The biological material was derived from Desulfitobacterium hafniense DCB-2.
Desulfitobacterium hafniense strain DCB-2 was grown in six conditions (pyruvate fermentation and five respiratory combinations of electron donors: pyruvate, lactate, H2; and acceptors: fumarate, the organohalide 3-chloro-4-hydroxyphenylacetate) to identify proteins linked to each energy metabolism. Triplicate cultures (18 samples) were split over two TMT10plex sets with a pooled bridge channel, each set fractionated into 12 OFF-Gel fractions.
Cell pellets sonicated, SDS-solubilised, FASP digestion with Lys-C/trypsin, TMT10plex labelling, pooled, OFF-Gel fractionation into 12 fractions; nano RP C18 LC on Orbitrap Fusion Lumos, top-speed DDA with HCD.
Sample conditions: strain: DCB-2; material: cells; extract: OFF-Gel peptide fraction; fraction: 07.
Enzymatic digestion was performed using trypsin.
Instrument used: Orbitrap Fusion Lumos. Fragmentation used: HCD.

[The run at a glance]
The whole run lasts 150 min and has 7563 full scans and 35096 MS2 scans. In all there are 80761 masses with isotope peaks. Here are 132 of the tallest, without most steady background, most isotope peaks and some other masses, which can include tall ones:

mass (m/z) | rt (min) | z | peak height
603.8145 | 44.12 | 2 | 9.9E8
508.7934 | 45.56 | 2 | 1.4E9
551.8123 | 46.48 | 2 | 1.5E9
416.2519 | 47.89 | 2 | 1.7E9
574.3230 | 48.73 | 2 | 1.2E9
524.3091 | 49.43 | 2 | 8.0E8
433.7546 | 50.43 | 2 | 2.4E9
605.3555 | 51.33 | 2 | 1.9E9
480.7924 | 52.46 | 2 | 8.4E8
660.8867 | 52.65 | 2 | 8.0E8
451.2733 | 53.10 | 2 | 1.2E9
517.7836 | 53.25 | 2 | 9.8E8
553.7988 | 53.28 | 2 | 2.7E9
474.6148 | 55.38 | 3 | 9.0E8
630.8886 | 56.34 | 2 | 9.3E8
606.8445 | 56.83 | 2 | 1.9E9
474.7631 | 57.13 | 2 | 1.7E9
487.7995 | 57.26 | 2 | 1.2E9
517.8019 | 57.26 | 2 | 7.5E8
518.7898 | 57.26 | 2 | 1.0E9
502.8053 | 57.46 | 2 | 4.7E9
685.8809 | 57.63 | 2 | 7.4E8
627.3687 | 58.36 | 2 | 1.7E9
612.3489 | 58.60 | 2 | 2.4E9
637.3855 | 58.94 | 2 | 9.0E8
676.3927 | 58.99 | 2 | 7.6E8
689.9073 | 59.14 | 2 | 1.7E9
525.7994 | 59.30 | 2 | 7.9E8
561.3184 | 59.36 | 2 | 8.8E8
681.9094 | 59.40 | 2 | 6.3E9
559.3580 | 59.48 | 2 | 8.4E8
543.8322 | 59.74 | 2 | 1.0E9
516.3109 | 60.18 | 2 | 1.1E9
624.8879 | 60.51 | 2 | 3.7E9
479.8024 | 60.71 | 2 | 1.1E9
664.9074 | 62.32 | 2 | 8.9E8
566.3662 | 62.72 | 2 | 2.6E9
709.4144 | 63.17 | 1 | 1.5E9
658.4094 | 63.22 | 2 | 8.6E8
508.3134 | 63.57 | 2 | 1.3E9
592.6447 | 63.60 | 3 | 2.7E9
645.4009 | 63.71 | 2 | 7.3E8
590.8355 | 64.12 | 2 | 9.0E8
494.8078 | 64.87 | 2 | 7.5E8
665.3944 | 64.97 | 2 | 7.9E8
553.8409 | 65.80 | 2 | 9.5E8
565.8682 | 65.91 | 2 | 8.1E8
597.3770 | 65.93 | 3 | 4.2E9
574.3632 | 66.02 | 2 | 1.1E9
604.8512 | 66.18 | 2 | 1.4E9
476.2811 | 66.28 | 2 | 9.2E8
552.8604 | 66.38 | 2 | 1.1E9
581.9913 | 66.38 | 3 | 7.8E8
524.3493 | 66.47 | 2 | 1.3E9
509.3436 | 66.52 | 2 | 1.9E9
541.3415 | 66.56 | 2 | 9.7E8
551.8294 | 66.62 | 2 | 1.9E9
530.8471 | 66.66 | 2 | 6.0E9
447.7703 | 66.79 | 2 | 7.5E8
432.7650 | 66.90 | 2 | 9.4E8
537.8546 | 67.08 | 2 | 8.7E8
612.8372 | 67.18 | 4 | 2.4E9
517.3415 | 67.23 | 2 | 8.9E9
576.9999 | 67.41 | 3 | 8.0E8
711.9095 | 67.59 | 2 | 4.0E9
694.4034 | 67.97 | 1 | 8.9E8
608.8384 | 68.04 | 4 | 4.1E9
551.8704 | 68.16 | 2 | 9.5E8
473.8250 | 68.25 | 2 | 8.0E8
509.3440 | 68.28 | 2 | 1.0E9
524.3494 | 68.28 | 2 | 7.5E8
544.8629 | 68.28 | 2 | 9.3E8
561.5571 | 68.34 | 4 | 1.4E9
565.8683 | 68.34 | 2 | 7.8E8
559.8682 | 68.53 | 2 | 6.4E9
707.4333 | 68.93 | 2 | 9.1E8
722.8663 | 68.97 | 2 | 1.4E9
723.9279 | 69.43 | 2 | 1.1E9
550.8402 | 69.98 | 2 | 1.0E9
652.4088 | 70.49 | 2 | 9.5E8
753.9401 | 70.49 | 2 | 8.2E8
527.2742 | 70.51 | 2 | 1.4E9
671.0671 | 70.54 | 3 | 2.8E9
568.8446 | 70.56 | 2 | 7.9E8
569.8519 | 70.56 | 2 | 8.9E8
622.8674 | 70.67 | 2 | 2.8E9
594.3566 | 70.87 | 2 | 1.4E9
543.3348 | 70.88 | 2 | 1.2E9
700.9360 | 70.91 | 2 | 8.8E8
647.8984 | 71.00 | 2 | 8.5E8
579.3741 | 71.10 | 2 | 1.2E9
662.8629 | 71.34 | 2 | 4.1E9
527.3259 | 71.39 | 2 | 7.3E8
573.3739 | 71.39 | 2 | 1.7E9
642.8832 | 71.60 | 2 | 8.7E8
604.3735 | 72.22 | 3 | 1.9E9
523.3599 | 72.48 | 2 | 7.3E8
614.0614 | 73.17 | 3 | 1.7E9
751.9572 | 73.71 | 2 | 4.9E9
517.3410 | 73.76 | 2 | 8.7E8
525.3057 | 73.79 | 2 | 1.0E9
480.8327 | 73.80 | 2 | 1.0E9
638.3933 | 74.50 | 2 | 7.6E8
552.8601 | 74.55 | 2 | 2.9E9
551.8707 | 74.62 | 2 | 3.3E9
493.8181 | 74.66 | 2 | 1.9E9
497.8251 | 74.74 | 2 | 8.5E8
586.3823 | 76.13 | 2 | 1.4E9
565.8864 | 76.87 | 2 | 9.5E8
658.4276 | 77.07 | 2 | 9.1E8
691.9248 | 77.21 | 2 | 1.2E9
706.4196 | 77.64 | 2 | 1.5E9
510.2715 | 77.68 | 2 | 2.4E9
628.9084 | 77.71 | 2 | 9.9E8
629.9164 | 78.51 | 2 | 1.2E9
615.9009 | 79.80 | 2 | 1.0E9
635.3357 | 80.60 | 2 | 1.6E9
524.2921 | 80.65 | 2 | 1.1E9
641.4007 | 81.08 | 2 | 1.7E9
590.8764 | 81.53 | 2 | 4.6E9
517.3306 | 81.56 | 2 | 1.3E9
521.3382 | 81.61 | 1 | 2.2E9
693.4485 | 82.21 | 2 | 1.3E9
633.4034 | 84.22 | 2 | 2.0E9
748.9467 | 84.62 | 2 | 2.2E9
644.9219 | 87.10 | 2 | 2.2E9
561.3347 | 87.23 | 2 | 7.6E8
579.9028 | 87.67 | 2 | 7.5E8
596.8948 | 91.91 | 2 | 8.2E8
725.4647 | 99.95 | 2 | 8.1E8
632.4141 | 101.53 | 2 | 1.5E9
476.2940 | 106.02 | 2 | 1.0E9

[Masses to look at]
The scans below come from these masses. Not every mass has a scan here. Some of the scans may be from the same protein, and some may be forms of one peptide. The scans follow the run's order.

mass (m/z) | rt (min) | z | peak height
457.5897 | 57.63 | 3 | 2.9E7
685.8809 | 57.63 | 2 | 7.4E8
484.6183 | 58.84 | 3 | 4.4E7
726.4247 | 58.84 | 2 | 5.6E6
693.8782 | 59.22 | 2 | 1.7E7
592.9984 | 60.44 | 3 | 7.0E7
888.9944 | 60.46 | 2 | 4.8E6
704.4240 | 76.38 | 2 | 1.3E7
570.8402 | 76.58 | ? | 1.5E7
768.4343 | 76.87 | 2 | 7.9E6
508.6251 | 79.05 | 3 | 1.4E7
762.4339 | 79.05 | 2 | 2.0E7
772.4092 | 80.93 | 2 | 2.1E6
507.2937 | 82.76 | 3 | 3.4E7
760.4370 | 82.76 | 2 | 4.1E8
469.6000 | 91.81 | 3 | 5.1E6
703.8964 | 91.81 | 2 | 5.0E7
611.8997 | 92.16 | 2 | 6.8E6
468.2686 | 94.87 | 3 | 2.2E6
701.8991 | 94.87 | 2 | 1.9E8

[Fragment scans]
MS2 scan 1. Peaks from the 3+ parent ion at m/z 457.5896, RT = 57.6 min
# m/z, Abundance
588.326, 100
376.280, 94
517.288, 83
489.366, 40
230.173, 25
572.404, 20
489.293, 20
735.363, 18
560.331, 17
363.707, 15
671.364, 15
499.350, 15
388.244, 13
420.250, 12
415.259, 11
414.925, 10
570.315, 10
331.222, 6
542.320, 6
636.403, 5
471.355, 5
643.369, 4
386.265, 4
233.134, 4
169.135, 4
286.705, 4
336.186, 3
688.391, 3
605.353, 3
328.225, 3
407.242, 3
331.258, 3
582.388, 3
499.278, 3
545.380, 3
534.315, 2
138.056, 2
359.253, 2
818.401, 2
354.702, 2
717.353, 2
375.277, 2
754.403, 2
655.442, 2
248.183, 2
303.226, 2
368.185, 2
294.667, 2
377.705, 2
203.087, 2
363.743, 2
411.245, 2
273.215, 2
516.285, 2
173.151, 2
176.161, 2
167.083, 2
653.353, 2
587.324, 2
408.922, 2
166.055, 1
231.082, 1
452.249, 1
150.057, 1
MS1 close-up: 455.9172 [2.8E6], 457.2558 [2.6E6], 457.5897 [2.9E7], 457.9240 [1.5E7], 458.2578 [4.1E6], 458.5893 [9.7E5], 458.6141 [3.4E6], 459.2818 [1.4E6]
Peptide matches:
- [TMT6plex]-TGEAM[Oxidation]M[Oxidation]IK[TMT6plex] (prob. 99%)
Peak labels: 230.17 intact tag; 303.23 a1; 331.22 b1; 359.25 y1-NH3; 376.28 y1; 388.24 b2; 471.36 y2-H2O; 489.29 a3; 489.37 y2; 499.28 b3-H2O; 517.29 b3; 560.33 a4; 570.32 b4-H2O; 572.40 y3-CH4SO; 588.33 b4; 636.40 y3; 671.36 b5-CH4SO; 717.35 b5-H2O; 735.36 b5; 818.40 b6-CH4SO

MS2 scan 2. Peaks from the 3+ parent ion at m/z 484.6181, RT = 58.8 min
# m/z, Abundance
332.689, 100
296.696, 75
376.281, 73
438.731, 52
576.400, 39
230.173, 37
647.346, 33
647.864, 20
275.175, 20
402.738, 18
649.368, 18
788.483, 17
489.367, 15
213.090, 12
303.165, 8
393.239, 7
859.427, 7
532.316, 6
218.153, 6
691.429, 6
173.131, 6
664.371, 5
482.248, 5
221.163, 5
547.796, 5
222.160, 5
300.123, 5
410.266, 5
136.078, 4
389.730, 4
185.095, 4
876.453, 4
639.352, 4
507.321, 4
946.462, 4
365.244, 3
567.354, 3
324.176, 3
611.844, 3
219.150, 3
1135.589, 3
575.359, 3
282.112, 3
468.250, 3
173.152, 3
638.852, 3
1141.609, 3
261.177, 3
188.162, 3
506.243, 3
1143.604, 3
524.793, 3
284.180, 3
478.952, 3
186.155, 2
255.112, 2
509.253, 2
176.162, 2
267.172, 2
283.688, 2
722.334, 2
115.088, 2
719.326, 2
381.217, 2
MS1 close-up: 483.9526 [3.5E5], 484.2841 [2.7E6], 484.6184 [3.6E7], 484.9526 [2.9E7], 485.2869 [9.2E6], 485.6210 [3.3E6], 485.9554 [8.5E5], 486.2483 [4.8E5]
Peptide matches:
- [TMT6plex]-YRDPDSIK[TMT6plex] (prob. 99%)
Peak labels: 136.08 imm. Y; 185.10 int DP-CO; 213.09 int DP; 230.17 intact tag; 275.18 b2^2; 282.11 int PDS-H2O; 300.12 int PDS; 324.18 b3-NH3^2; 332.69 b3^2; 365.24 a1; 376.28 y1; 381.22 b4^2; 393.24 b1; 438.73 b5^2; 482.25 b6^2; 489.37 y2; 532.32 b2-NH3; 576.40 y3; 647.35 b3-NH3; 664.37 b3; 691.43 y4; 788.48 y5; 859.43 b5-NH3; 876.45 b5; 946.46 b6-NH3

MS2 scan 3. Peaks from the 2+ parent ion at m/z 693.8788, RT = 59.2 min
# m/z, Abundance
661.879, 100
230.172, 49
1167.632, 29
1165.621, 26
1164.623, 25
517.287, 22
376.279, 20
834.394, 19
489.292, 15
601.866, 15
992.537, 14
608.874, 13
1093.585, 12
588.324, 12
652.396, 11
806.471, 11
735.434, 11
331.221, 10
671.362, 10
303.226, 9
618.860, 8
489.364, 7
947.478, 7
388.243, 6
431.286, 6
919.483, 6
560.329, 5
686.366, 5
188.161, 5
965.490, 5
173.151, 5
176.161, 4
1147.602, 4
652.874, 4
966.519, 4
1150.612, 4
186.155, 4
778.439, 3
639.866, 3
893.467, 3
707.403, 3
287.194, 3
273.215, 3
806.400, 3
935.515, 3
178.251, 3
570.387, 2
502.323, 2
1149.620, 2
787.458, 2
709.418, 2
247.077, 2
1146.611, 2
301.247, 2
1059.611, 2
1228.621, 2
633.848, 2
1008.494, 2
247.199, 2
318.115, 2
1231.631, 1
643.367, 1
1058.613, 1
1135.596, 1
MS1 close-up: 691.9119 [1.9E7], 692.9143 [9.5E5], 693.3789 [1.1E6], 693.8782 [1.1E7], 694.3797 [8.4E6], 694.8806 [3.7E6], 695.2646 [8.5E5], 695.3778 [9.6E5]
Relative to scan 1, the neutral mass is about 16.00 Da heavier. Recurring here: that scan's b1, b2, b3, b4, y1 and y2. Shifted by that mass: that scan's y3 to 652.40.
Peptide matches:
- [TMT6plex]-TGEAM[Oxidation]M[Dioxidation]IK[TMT6plex] (prob. 90%)
Peak labels: 230.17 intact tag; 303.23 a1; 331.22 b1; 376.28 y1; 388.24 b2; 489.29 a3; 489.36 y2; 517.29 b3; 560.33 a4; 588.32 b4; 652.40 y3; 661.88 precursor-CH4SO^2; 671.36 b5-CH4SO; 735.43 y4-CH4SO; 806.47 y5-CH4SO; 834.39 b6-CH4SO; 935.52 y6-CH4SO; 947.48 b7-CH4SO; 992.54 y7-CH4SO

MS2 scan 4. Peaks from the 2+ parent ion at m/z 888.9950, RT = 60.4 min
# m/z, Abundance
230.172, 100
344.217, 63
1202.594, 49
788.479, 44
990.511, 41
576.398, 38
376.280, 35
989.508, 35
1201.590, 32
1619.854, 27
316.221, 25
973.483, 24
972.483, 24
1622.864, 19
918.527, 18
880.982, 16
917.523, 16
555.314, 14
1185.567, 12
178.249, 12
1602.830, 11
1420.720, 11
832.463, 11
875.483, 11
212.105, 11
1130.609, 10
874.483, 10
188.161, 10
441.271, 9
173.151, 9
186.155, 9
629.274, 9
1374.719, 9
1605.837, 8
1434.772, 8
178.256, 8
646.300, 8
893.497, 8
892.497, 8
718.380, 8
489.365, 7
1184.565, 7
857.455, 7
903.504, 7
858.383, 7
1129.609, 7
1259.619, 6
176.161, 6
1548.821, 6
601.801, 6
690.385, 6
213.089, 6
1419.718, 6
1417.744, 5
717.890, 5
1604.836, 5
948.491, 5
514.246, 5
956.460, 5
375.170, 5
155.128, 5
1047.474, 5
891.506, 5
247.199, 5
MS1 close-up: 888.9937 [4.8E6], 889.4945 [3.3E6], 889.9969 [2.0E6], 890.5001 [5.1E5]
Compared with scan 2, this peptide measures about 325.14 Da heavier. Shared peaks include scan 2's y1, y2, y3 and y5. Moved by the same mass: that scan's b1 to 718.38 (b4 here), b3 to 989.51 (b6 here), b5 to 1201.59 (b8 here).
Peptide matches:
- [TMT6plex]-NPNYRDPDSIK[TMT6plex] (prob. 99%)
Peak labels: 230.17 intact tag; 316.22 a1; 344.22 b1; 375.17 int PNY; 376.28 y1; 441.27 b2; 489.37 y2; 555.31 b3; 576.40 y3; 646.30 int PNYRD; 690.39 a4; 718.38 b4; 788.48 y5; 857.46 b5-NH3; 874.48 b5; 875.48 b5 M+1; 903.50 y6; 972.48 b6-NH3; 973.48 b6-NH3 M+1; 989.51 b6; 990.51 b6 M+1; 1184.57 b8-NH3; 1201.59 b8

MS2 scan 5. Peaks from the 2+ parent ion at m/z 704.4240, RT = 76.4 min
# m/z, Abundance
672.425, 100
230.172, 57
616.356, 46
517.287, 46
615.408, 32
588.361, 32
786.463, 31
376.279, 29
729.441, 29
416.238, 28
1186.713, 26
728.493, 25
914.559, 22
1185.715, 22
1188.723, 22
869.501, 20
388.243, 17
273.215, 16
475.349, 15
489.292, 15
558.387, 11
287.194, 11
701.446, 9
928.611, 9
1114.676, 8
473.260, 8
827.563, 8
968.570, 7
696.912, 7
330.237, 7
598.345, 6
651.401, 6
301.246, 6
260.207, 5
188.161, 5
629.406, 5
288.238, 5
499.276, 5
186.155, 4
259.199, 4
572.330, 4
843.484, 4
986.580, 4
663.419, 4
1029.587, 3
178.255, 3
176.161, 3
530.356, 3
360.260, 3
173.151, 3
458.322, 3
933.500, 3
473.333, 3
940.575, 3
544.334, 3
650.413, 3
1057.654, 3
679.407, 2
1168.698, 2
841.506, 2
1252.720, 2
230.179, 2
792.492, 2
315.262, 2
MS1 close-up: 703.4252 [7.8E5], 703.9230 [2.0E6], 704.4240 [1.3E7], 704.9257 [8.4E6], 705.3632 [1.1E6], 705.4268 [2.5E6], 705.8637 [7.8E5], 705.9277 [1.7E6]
Peptide matches:
- [TMT6plex]-GETVLGM[Oxidation]VK[TMT6plex] (prob. 99%)
Peak labels: 230.17 intact tag; 259.20 a1; 287.19 b1; 376.28 y1; 388.24 a2; 416.24 b2; 458.32 y2-NH3; 475.35 y2; 489.29 a3; 499.28 b3-H2O; 517.29 b3; 558.39 y3-CH4SO; 588.36 a4; 598.35 b4-H2O; 615.41 y4-CH4SO; 616.36 b4; 672.43 precursor-CH4SO^2; 679.41 y4; 701.45 a5; 728.49 y5-CH4SO; 729.44 b5; 786.46 b6; 792.49 y5; 827.56 y6-CH4SO; 869.50 b7-CH4SO; 928.61 y7-CH4SO; 933.50 b7; 968.57 b8-CH4SO; 1057.65 y8-CH4SO

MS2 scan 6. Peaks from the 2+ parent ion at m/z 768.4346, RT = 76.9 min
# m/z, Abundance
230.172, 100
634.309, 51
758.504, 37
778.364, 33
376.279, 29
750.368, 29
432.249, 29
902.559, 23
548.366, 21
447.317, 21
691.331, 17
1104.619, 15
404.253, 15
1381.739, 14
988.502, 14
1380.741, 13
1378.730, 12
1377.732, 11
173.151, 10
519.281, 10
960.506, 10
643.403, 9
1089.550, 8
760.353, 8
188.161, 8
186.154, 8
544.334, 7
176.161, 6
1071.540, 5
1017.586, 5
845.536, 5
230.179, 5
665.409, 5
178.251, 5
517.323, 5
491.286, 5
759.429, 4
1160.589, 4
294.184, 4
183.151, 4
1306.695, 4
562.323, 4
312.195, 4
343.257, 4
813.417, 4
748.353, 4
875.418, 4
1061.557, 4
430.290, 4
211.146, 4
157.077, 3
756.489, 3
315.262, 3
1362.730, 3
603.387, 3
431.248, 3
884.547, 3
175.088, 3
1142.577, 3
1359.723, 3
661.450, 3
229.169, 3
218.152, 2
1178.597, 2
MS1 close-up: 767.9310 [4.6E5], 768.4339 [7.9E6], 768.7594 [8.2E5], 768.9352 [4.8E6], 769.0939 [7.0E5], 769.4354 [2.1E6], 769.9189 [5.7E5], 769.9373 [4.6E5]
Peptide matches:
- [TMT6plex]-W[Oxidation]SDGSPLTAK[TMT6plex] (prob. 90%)
Peak labels: 183.15 int PL-CO; 211.15 int PL; 230.17 intact tag; 294.18 int PLT-H2O; 312.20 int PLT; 376.28 y1; 404.25 a1; 430.29 y2-NH3; 432.25 b1; 447.32 y2; 491.29 a2; 519.28 b2; 548.37 y3; 634.31 b3; 661.45 y4; 691.33 b4; 750.37 a5; 758.50 y5; 759.43 precursor-H2O^2; 760.35 b5-H2O; 778.36 b5; 845.54 y6; 875.42 b6; 884.55 y7-H2O; 902.56 y7; 960.51 a7; 988.50 b7; 1017.59 y8; 1061.56 a8; 1071.54 b8-H2O; 1089.55 b8; 1104.62 y9; 1142.58 b9-H2O; 1160.59 b9

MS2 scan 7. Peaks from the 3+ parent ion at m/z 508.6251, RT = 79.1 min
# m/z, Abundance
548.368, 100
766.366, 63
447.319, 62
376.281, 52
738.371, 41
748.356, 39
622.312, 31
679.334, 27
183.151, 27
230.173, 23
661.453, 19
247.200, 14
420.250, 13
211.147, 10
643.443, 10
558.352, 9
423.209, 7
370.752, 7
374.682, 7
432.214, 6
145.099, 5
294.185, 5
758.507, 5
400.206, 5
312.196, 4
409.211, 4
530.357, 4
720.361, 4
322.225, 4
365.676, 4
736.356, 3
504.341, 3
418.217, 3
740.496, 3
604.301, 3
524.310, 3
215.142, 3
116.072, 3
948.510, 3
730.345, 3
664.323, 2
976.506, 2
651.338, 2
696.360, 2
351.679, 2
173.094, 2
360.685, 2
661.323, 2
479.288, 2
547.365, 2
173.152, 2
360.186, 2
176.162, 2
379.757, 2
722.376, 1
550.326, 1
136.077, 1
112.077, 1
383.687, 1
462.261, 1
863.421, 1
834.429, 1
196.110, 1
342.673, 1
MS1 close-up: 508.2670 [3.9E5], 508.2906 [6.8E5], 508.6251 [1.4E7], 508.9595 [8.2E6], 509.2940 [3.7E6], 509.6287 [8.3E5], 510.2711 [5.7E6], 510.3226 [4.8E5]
Compared with scan 6, this peptide measures about 12.00 Da lighter. Recurring here: that scan's y1, y2, y3, y4 and y5. Moved by the same mass: scan 6's b1 to 420.25, b3 to 622.31, b4 to 679.33, b5 to 766.37, b6 to 863.42.
Peptide matches:
- [TMT6plex]-W[Trp->Kynurenin]SDGSPLTAK[TMT6plex] (prob. 90%)
Peak labels: 145.10 int TA-CO; 173.09 int TA; 183.15 int PL-CO; 211.15 int PL; 215.14 int LT; 230.17 intact tag; 294.19 int PLT-H2O; 312.20 int PLT; 322.23 y4-H2O^2; 370.75 y5-H2O^2; 376.28 y1; 379.76 y5^2; 420.25 b1; 447.32 y2; 479.29 a2; 530.36 y3-H2O; 548.37 y3; 604.30 b3-H2O; 622.31 b3; 643.44 y4-H2O; 651.34 a4; 661.32 b4-H2O; 661.45 y4; 679.33 b4; 738.37 a5; 740.50 y5-H2O; 748.36 b5-H2O; 758.51 y5; 766.37 b5; 863.42 b6; 948.51 a7; 976.51 b7

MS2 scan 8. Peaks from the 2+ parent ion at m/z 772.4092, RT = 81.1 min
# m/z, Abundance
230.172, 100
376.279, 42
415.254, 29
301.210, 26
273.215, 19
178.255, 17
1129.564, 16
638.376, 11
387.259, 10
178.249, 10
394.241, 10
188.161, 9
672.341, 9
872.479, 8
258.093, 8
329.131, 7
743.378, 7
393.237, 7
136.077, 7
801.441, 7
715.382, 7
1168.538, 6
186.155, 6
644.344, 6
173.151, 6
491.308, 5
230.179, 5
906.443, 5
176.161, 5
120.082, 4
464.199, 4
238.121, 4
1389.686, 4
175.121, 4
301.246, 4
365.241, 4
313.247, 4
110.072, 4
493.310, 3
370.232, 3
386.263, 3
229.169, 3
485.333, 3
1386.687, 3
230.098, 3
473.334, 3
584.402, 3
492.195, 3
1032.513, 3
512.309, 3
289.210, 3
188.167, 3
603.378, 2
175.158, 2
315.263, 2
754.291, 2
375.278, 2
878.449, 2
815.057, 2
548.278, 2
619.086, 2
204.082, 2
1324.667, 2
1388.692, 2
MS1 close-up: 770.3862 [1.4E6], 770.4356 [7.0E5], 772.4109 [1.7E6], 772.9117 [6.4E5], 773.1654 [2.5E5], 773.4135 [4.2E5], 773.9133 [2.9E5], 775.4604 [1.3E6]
Peptide matches:
- [TMT6plex]-ANPC[Carbamidomethyl]AYFDK[TMT6plex] (prob. 99%)
Peak labels: 120.08 imm. F; 136.08 imm. Y; 230.10 int PC[Carbamidomethyl]-CO; 230.17 intact tag; 258.09 int PC[Carbamidomethyl]; 273.22 a1; 301.21 b1; 329.13 int PC[Carbamidomethyl]A; 376.28 y1; 387.26 a2; 415.25 b2; 491.31 y2; 492.20 int PC[Carbamidomethyl]AY; 512.31 b3; 638.38 y3; 644.34 a4; 672.34 b4; 715.38 a5; 743.38 b5; 754.29 int PC[Carbamidomethyl]AYFD; 801.44 y4; 872.48 y5; 878.45 a6; 906.44 b6; 1032.51 y6; 1129.56 y7; 1168.54 b8

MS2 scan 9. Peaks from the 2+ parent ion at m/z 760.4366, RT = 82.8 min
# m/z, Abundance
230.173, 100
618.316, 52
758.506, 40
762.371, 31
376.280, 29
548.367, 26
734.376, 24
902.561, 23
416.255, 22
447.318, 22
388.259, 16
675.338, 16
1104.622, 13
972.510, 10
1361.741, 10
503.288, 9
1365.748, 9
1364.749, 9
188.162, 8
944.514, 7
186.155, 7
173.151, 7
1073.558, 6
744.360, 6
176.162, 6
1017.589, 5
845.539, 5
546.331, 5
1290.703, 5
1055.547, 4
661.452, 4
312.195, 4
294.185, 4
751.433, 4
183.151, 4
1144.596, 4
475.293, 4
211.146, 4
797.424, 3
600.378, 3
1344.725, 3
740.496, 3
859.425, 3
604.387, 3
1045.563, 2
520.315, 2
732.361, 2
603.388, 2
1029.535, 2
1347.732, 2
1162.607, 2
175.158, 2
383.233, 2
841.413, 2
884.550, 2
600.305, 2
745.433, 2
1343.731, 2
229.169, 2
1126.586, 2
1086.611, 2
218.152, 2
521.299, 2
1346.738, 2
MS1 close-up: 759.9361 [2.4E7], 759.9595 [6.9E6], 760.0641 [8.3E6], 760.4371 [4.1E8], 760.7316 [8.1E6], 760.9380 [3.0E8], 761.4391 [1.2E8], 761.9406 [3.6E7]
Against scan 7, the neutral mass is about 3.99 Da lighter. Shared peaks include scan 7's y1, y2, y3, y4 and y5. Shifted by that mass: scan 7's b1 to 416.26, b3 to 618.32, b4 to 675.34, b5 to 762.37, b6 to 859.43.
Peptide matches:
- [TMT6plex]-WSDGSPLTAK[TMT6plex] (prob. 99%)
Peak labels: 183.15 int PL-CO; 211.15 int PL; 230.17 intact tag; 294.19 int PLT-H2O; 312.20 int PLT; 376.28 y1; 383.23 int PLTA; 388.26 a1; 416.26 b1; 447.32 y2; 475.29 a2; 503.29 b2; 548.37 y3; 600.31 b3-H2O; 618.32 b3; 661.45 y4; 675.34 b4; 734.38 a5; 740.50 y5-H2O; 744.36 b5-H2O; 751.43 precursor-H2O^2; 758.51 y5; 762.37 b5; 841.41 b6-H2O; 845.54 y6; 859.43 b6; 884.55 y7-H2O; 902.56 y7; 944.51 a7; 972.51 b7; 1017.59 y8; 1045.56 a8; 1055.55 b8-H2O; 1073.56 b8; 1086.61 y9-H2O; 1104.62 y9; 1126.59 b9-H2O; 1144.60 b9

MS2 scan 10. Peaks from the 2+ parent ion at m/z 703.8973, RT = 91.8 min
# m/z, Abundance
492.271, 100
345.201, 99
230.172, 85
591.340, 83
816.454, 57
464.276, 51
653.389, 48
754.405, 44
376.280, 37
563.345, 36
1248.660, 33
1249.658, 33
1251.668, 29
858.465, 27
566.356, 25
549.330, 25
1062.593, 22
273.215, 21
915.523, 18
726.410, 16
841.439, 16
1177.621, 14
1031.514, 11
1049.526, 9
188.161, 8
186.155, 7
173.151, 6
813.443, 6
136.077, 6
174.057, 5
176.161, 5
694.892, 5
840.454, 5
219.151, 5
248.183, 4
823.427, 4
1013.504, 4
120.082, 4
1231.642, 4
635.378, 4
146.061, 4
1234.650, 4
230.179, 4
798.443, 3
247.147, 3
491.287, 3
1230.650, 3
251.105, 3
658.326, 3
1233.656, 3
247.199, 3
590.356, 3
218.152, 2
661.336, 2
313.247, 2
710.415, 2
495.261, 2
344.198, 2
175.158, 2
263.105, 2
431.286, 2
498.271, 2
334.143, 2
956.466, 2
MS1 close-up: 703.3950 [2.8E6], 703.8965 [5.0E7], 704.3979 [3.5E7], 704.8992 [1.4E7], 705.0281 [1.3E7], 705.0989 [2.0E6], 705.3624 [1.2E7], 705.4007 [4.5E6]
Peptide matches:
- [TMT6plex]-DFVYSW[Trp->Kynurenin]K[TMT6plex] (prob. 90%)
Peak labels: 120.08 imm. F; 136.08 imm. Y; 219.15 int FV-CO; 230.17 intact tag; 247.15 int FV; 251.11 int YS; 345.20 b1; 376.28 y1; 464.28 a2; 492.27 b2; 549.33 y2-NH3; 563.35 a3; 566.36 y2; 591.34 b3; 635.38 y3-H2O; 653.39 y3; 694.89 precursor-H2O^2; 726.41 a4; 754.41 b4; 798.44 y4-H2O; 813.44 a5; 816.45 y4; 823.43 b5-H2O; 841.44 b5; 915.52 y5; 1013.50 b6-H2O; 1031.51 b6; 1062.59 y6

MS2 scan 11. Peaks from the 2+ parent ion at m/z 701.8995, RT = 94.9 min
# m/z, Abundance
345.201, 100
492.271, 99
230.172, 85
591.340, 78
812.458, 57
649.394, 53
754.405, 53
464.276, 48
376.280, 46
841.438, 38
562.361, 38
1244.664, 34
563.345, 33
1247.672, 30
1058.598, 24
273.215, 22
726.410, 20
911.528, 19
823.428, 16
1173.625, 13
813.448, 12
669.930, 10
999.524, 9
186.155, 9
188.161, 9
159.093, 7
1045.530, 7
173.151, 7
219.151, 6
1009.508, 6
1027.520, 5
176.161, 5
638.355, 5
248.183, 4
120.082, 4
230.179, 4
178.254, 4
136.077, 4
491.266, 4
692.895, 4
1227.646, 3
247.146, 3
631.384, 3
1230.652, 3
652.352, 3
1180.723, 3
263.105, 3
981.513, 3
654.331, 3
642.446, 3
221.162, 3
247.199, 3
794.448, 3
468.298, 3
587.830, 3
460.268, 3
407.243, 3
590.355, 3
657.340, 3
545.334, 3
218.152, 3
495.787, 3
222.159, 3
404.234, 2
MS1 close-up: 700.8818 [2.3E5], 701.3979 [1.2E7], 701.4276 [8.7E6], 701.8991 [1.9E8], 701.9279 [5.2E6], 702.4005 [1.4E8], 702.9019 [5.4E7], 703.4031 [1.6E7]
Relative to scan 10, this peptide measures about 4.00 Da lighter. The peaks in common include scan 10's b1, b2, b3, b4, b5 and y1. Shifted by that mass: scan 10's b6 to 1027.52, y2 to 562.36, y3 to 649.39, y4 to 812.46, y5 to 911.53.
Peptide matches:
- [TMT6plex]-DFVYSWK[TMT6plex] (prob. 99%)
Peak labels: 120.08 imm. F; 136.08 imm. Y; 159.09 imm. W; 219.15 int FV-CO; 230.17 intact tag; 247.15 int FV; 345.20 b1; 376.28 y1; 464.28 a2; 492.27 b2; 545.33 y2-NH3; 562.36 y2; 563.35 a3; 591.34 b3; 631.38 y3-H2O; 649.39 y3; 692.90 precursor-H2O^2; 726.41 a4; 754.41 b4; 794.45 y4-H2O; 812.46 y4; 813.45 a5; 823.43 b5-H2O; 841.44 b5; 911.53 y5; 999.52 a6; 1009.51 b6-H2O; 1027.52 b6; 1058.60 y6

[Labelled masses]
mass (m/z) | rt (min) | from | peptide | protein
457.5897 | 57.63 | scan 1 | [TMT6plex]-TGEAM[Oxidation]M[Oxidation]IK[TMT6plex] | Extracellular solute-binding protein family 5 (B8FZX8)
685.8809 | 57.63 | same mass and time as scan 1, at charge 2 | [TMT6plex]-TGEAM[Oxidation]M[Oxidation]IK[TMT6plex] | Extracellular solute-binding protein family 5 (B8FZX8)
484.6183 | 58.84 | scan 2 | [TMT6plex]-YRDPDSIK[TMT6plex] | Extracellular solute-binding protein family 5 (B8FZX8)
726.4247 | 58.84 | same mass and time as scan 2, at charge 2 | [TMT6plex]-YRDPDSIK[TMT6plex] | Extracellular solute-binding protein family 5 (B8FZX8)
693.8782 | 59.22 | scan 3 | [TMT6plex]-TGEAM[Oxidation]M[Dioxidation]IK[TMT6plex] | Extracellular solute-binding protein family 5 (B8FZX8)
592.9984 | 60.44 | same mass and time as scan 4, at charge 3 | [TMT6plex]-NPNYRDPDSIK[TMT6plex] | Extracellular solute-binding protein family 5 (B8FZX8)
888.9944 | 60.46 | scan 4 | [TMT6plex]-NPNYRDPDSIK[TMT6plex] | Extracellular solute-binding protein family 5 (B8FZX8)
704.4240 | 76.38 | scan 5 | [TMT6plex]-GETVLGM[Oxidation]VK[TMT6plex] | Extracellular solute-binding protein family 5 (B8FZX8)
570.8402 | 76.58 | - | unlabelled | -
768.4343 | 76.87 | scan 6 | [TMT6plex]-W[Oxidation]SDGSPLTAK[TMT6plex] | Extracellular solute-binding protein family 5 (B8FZX8)
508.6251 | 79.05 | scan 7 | [TMT6plex]-W[Trp->Kynurenin]SDGSPLTAK[TMT6plex] | Extracellular solute-binding protein family 5 (B8FZX8)
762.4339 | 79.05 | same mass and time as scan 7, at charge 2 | [TMT6plex]-W[Trp->Kynurenin]SDGSPLTAK[TMT6plex] | Extracellular solute-binding protein family 5 (B8FZX8)
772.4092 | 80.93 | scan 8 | [TMT6plex]-ANPC[Carbamidomethyl]AYFDK[TMT6plex] | Extracellular solute-binding protein family 5 (B8FZX8)
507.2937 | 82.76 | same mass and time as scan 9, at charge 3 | [TMT6plex]-WSDGSPLTAK[TMT6plex] | Extracellular solute-binding protein family 5 (B8FZX8)
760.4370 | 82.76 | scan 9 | [TMT6plex]-WSDGSPLTAK[TMT6plex] | Extracellular solute-binding protein family 5 (B8FZX8)
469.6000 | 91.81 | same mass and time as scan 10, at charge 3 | [TMT6plex]-DFVYSW[Trp->Kynurenin]K[TMT6plex] | Extracellular solute-binding protein family 5 (B8FZX8)
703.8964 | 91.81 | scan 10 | [TMT6plex]-DFVYSW[Trp->Kynurenin]K[TMT6plex] | Extracellular solute-binding protein family 5 (B8FZX8)
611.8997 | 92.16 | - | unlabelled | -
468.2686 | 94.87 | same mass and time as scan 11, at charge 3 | [TMT6plex]-DFVYSWK[TMT6plex] | Extracellular solute-binding protein family 5 (B8FZX8)
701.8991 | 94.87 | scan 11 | [TMT6plex]-DFVYSWK[TMT6plex] | Extracellular solute-binding protein family 5 (B8FZX8)

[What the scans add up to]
- Scans 1, 2, 3, 4, 5, 6, 7, 8, 9, 10 and 11: 7 peptides of Extracellular solute-binding protein family 5 (Dhaf_3016, B8FZX8). These scans cover residues 108-124, 136-144, 172-180, 231-241 and 262-269 of its 545 residues.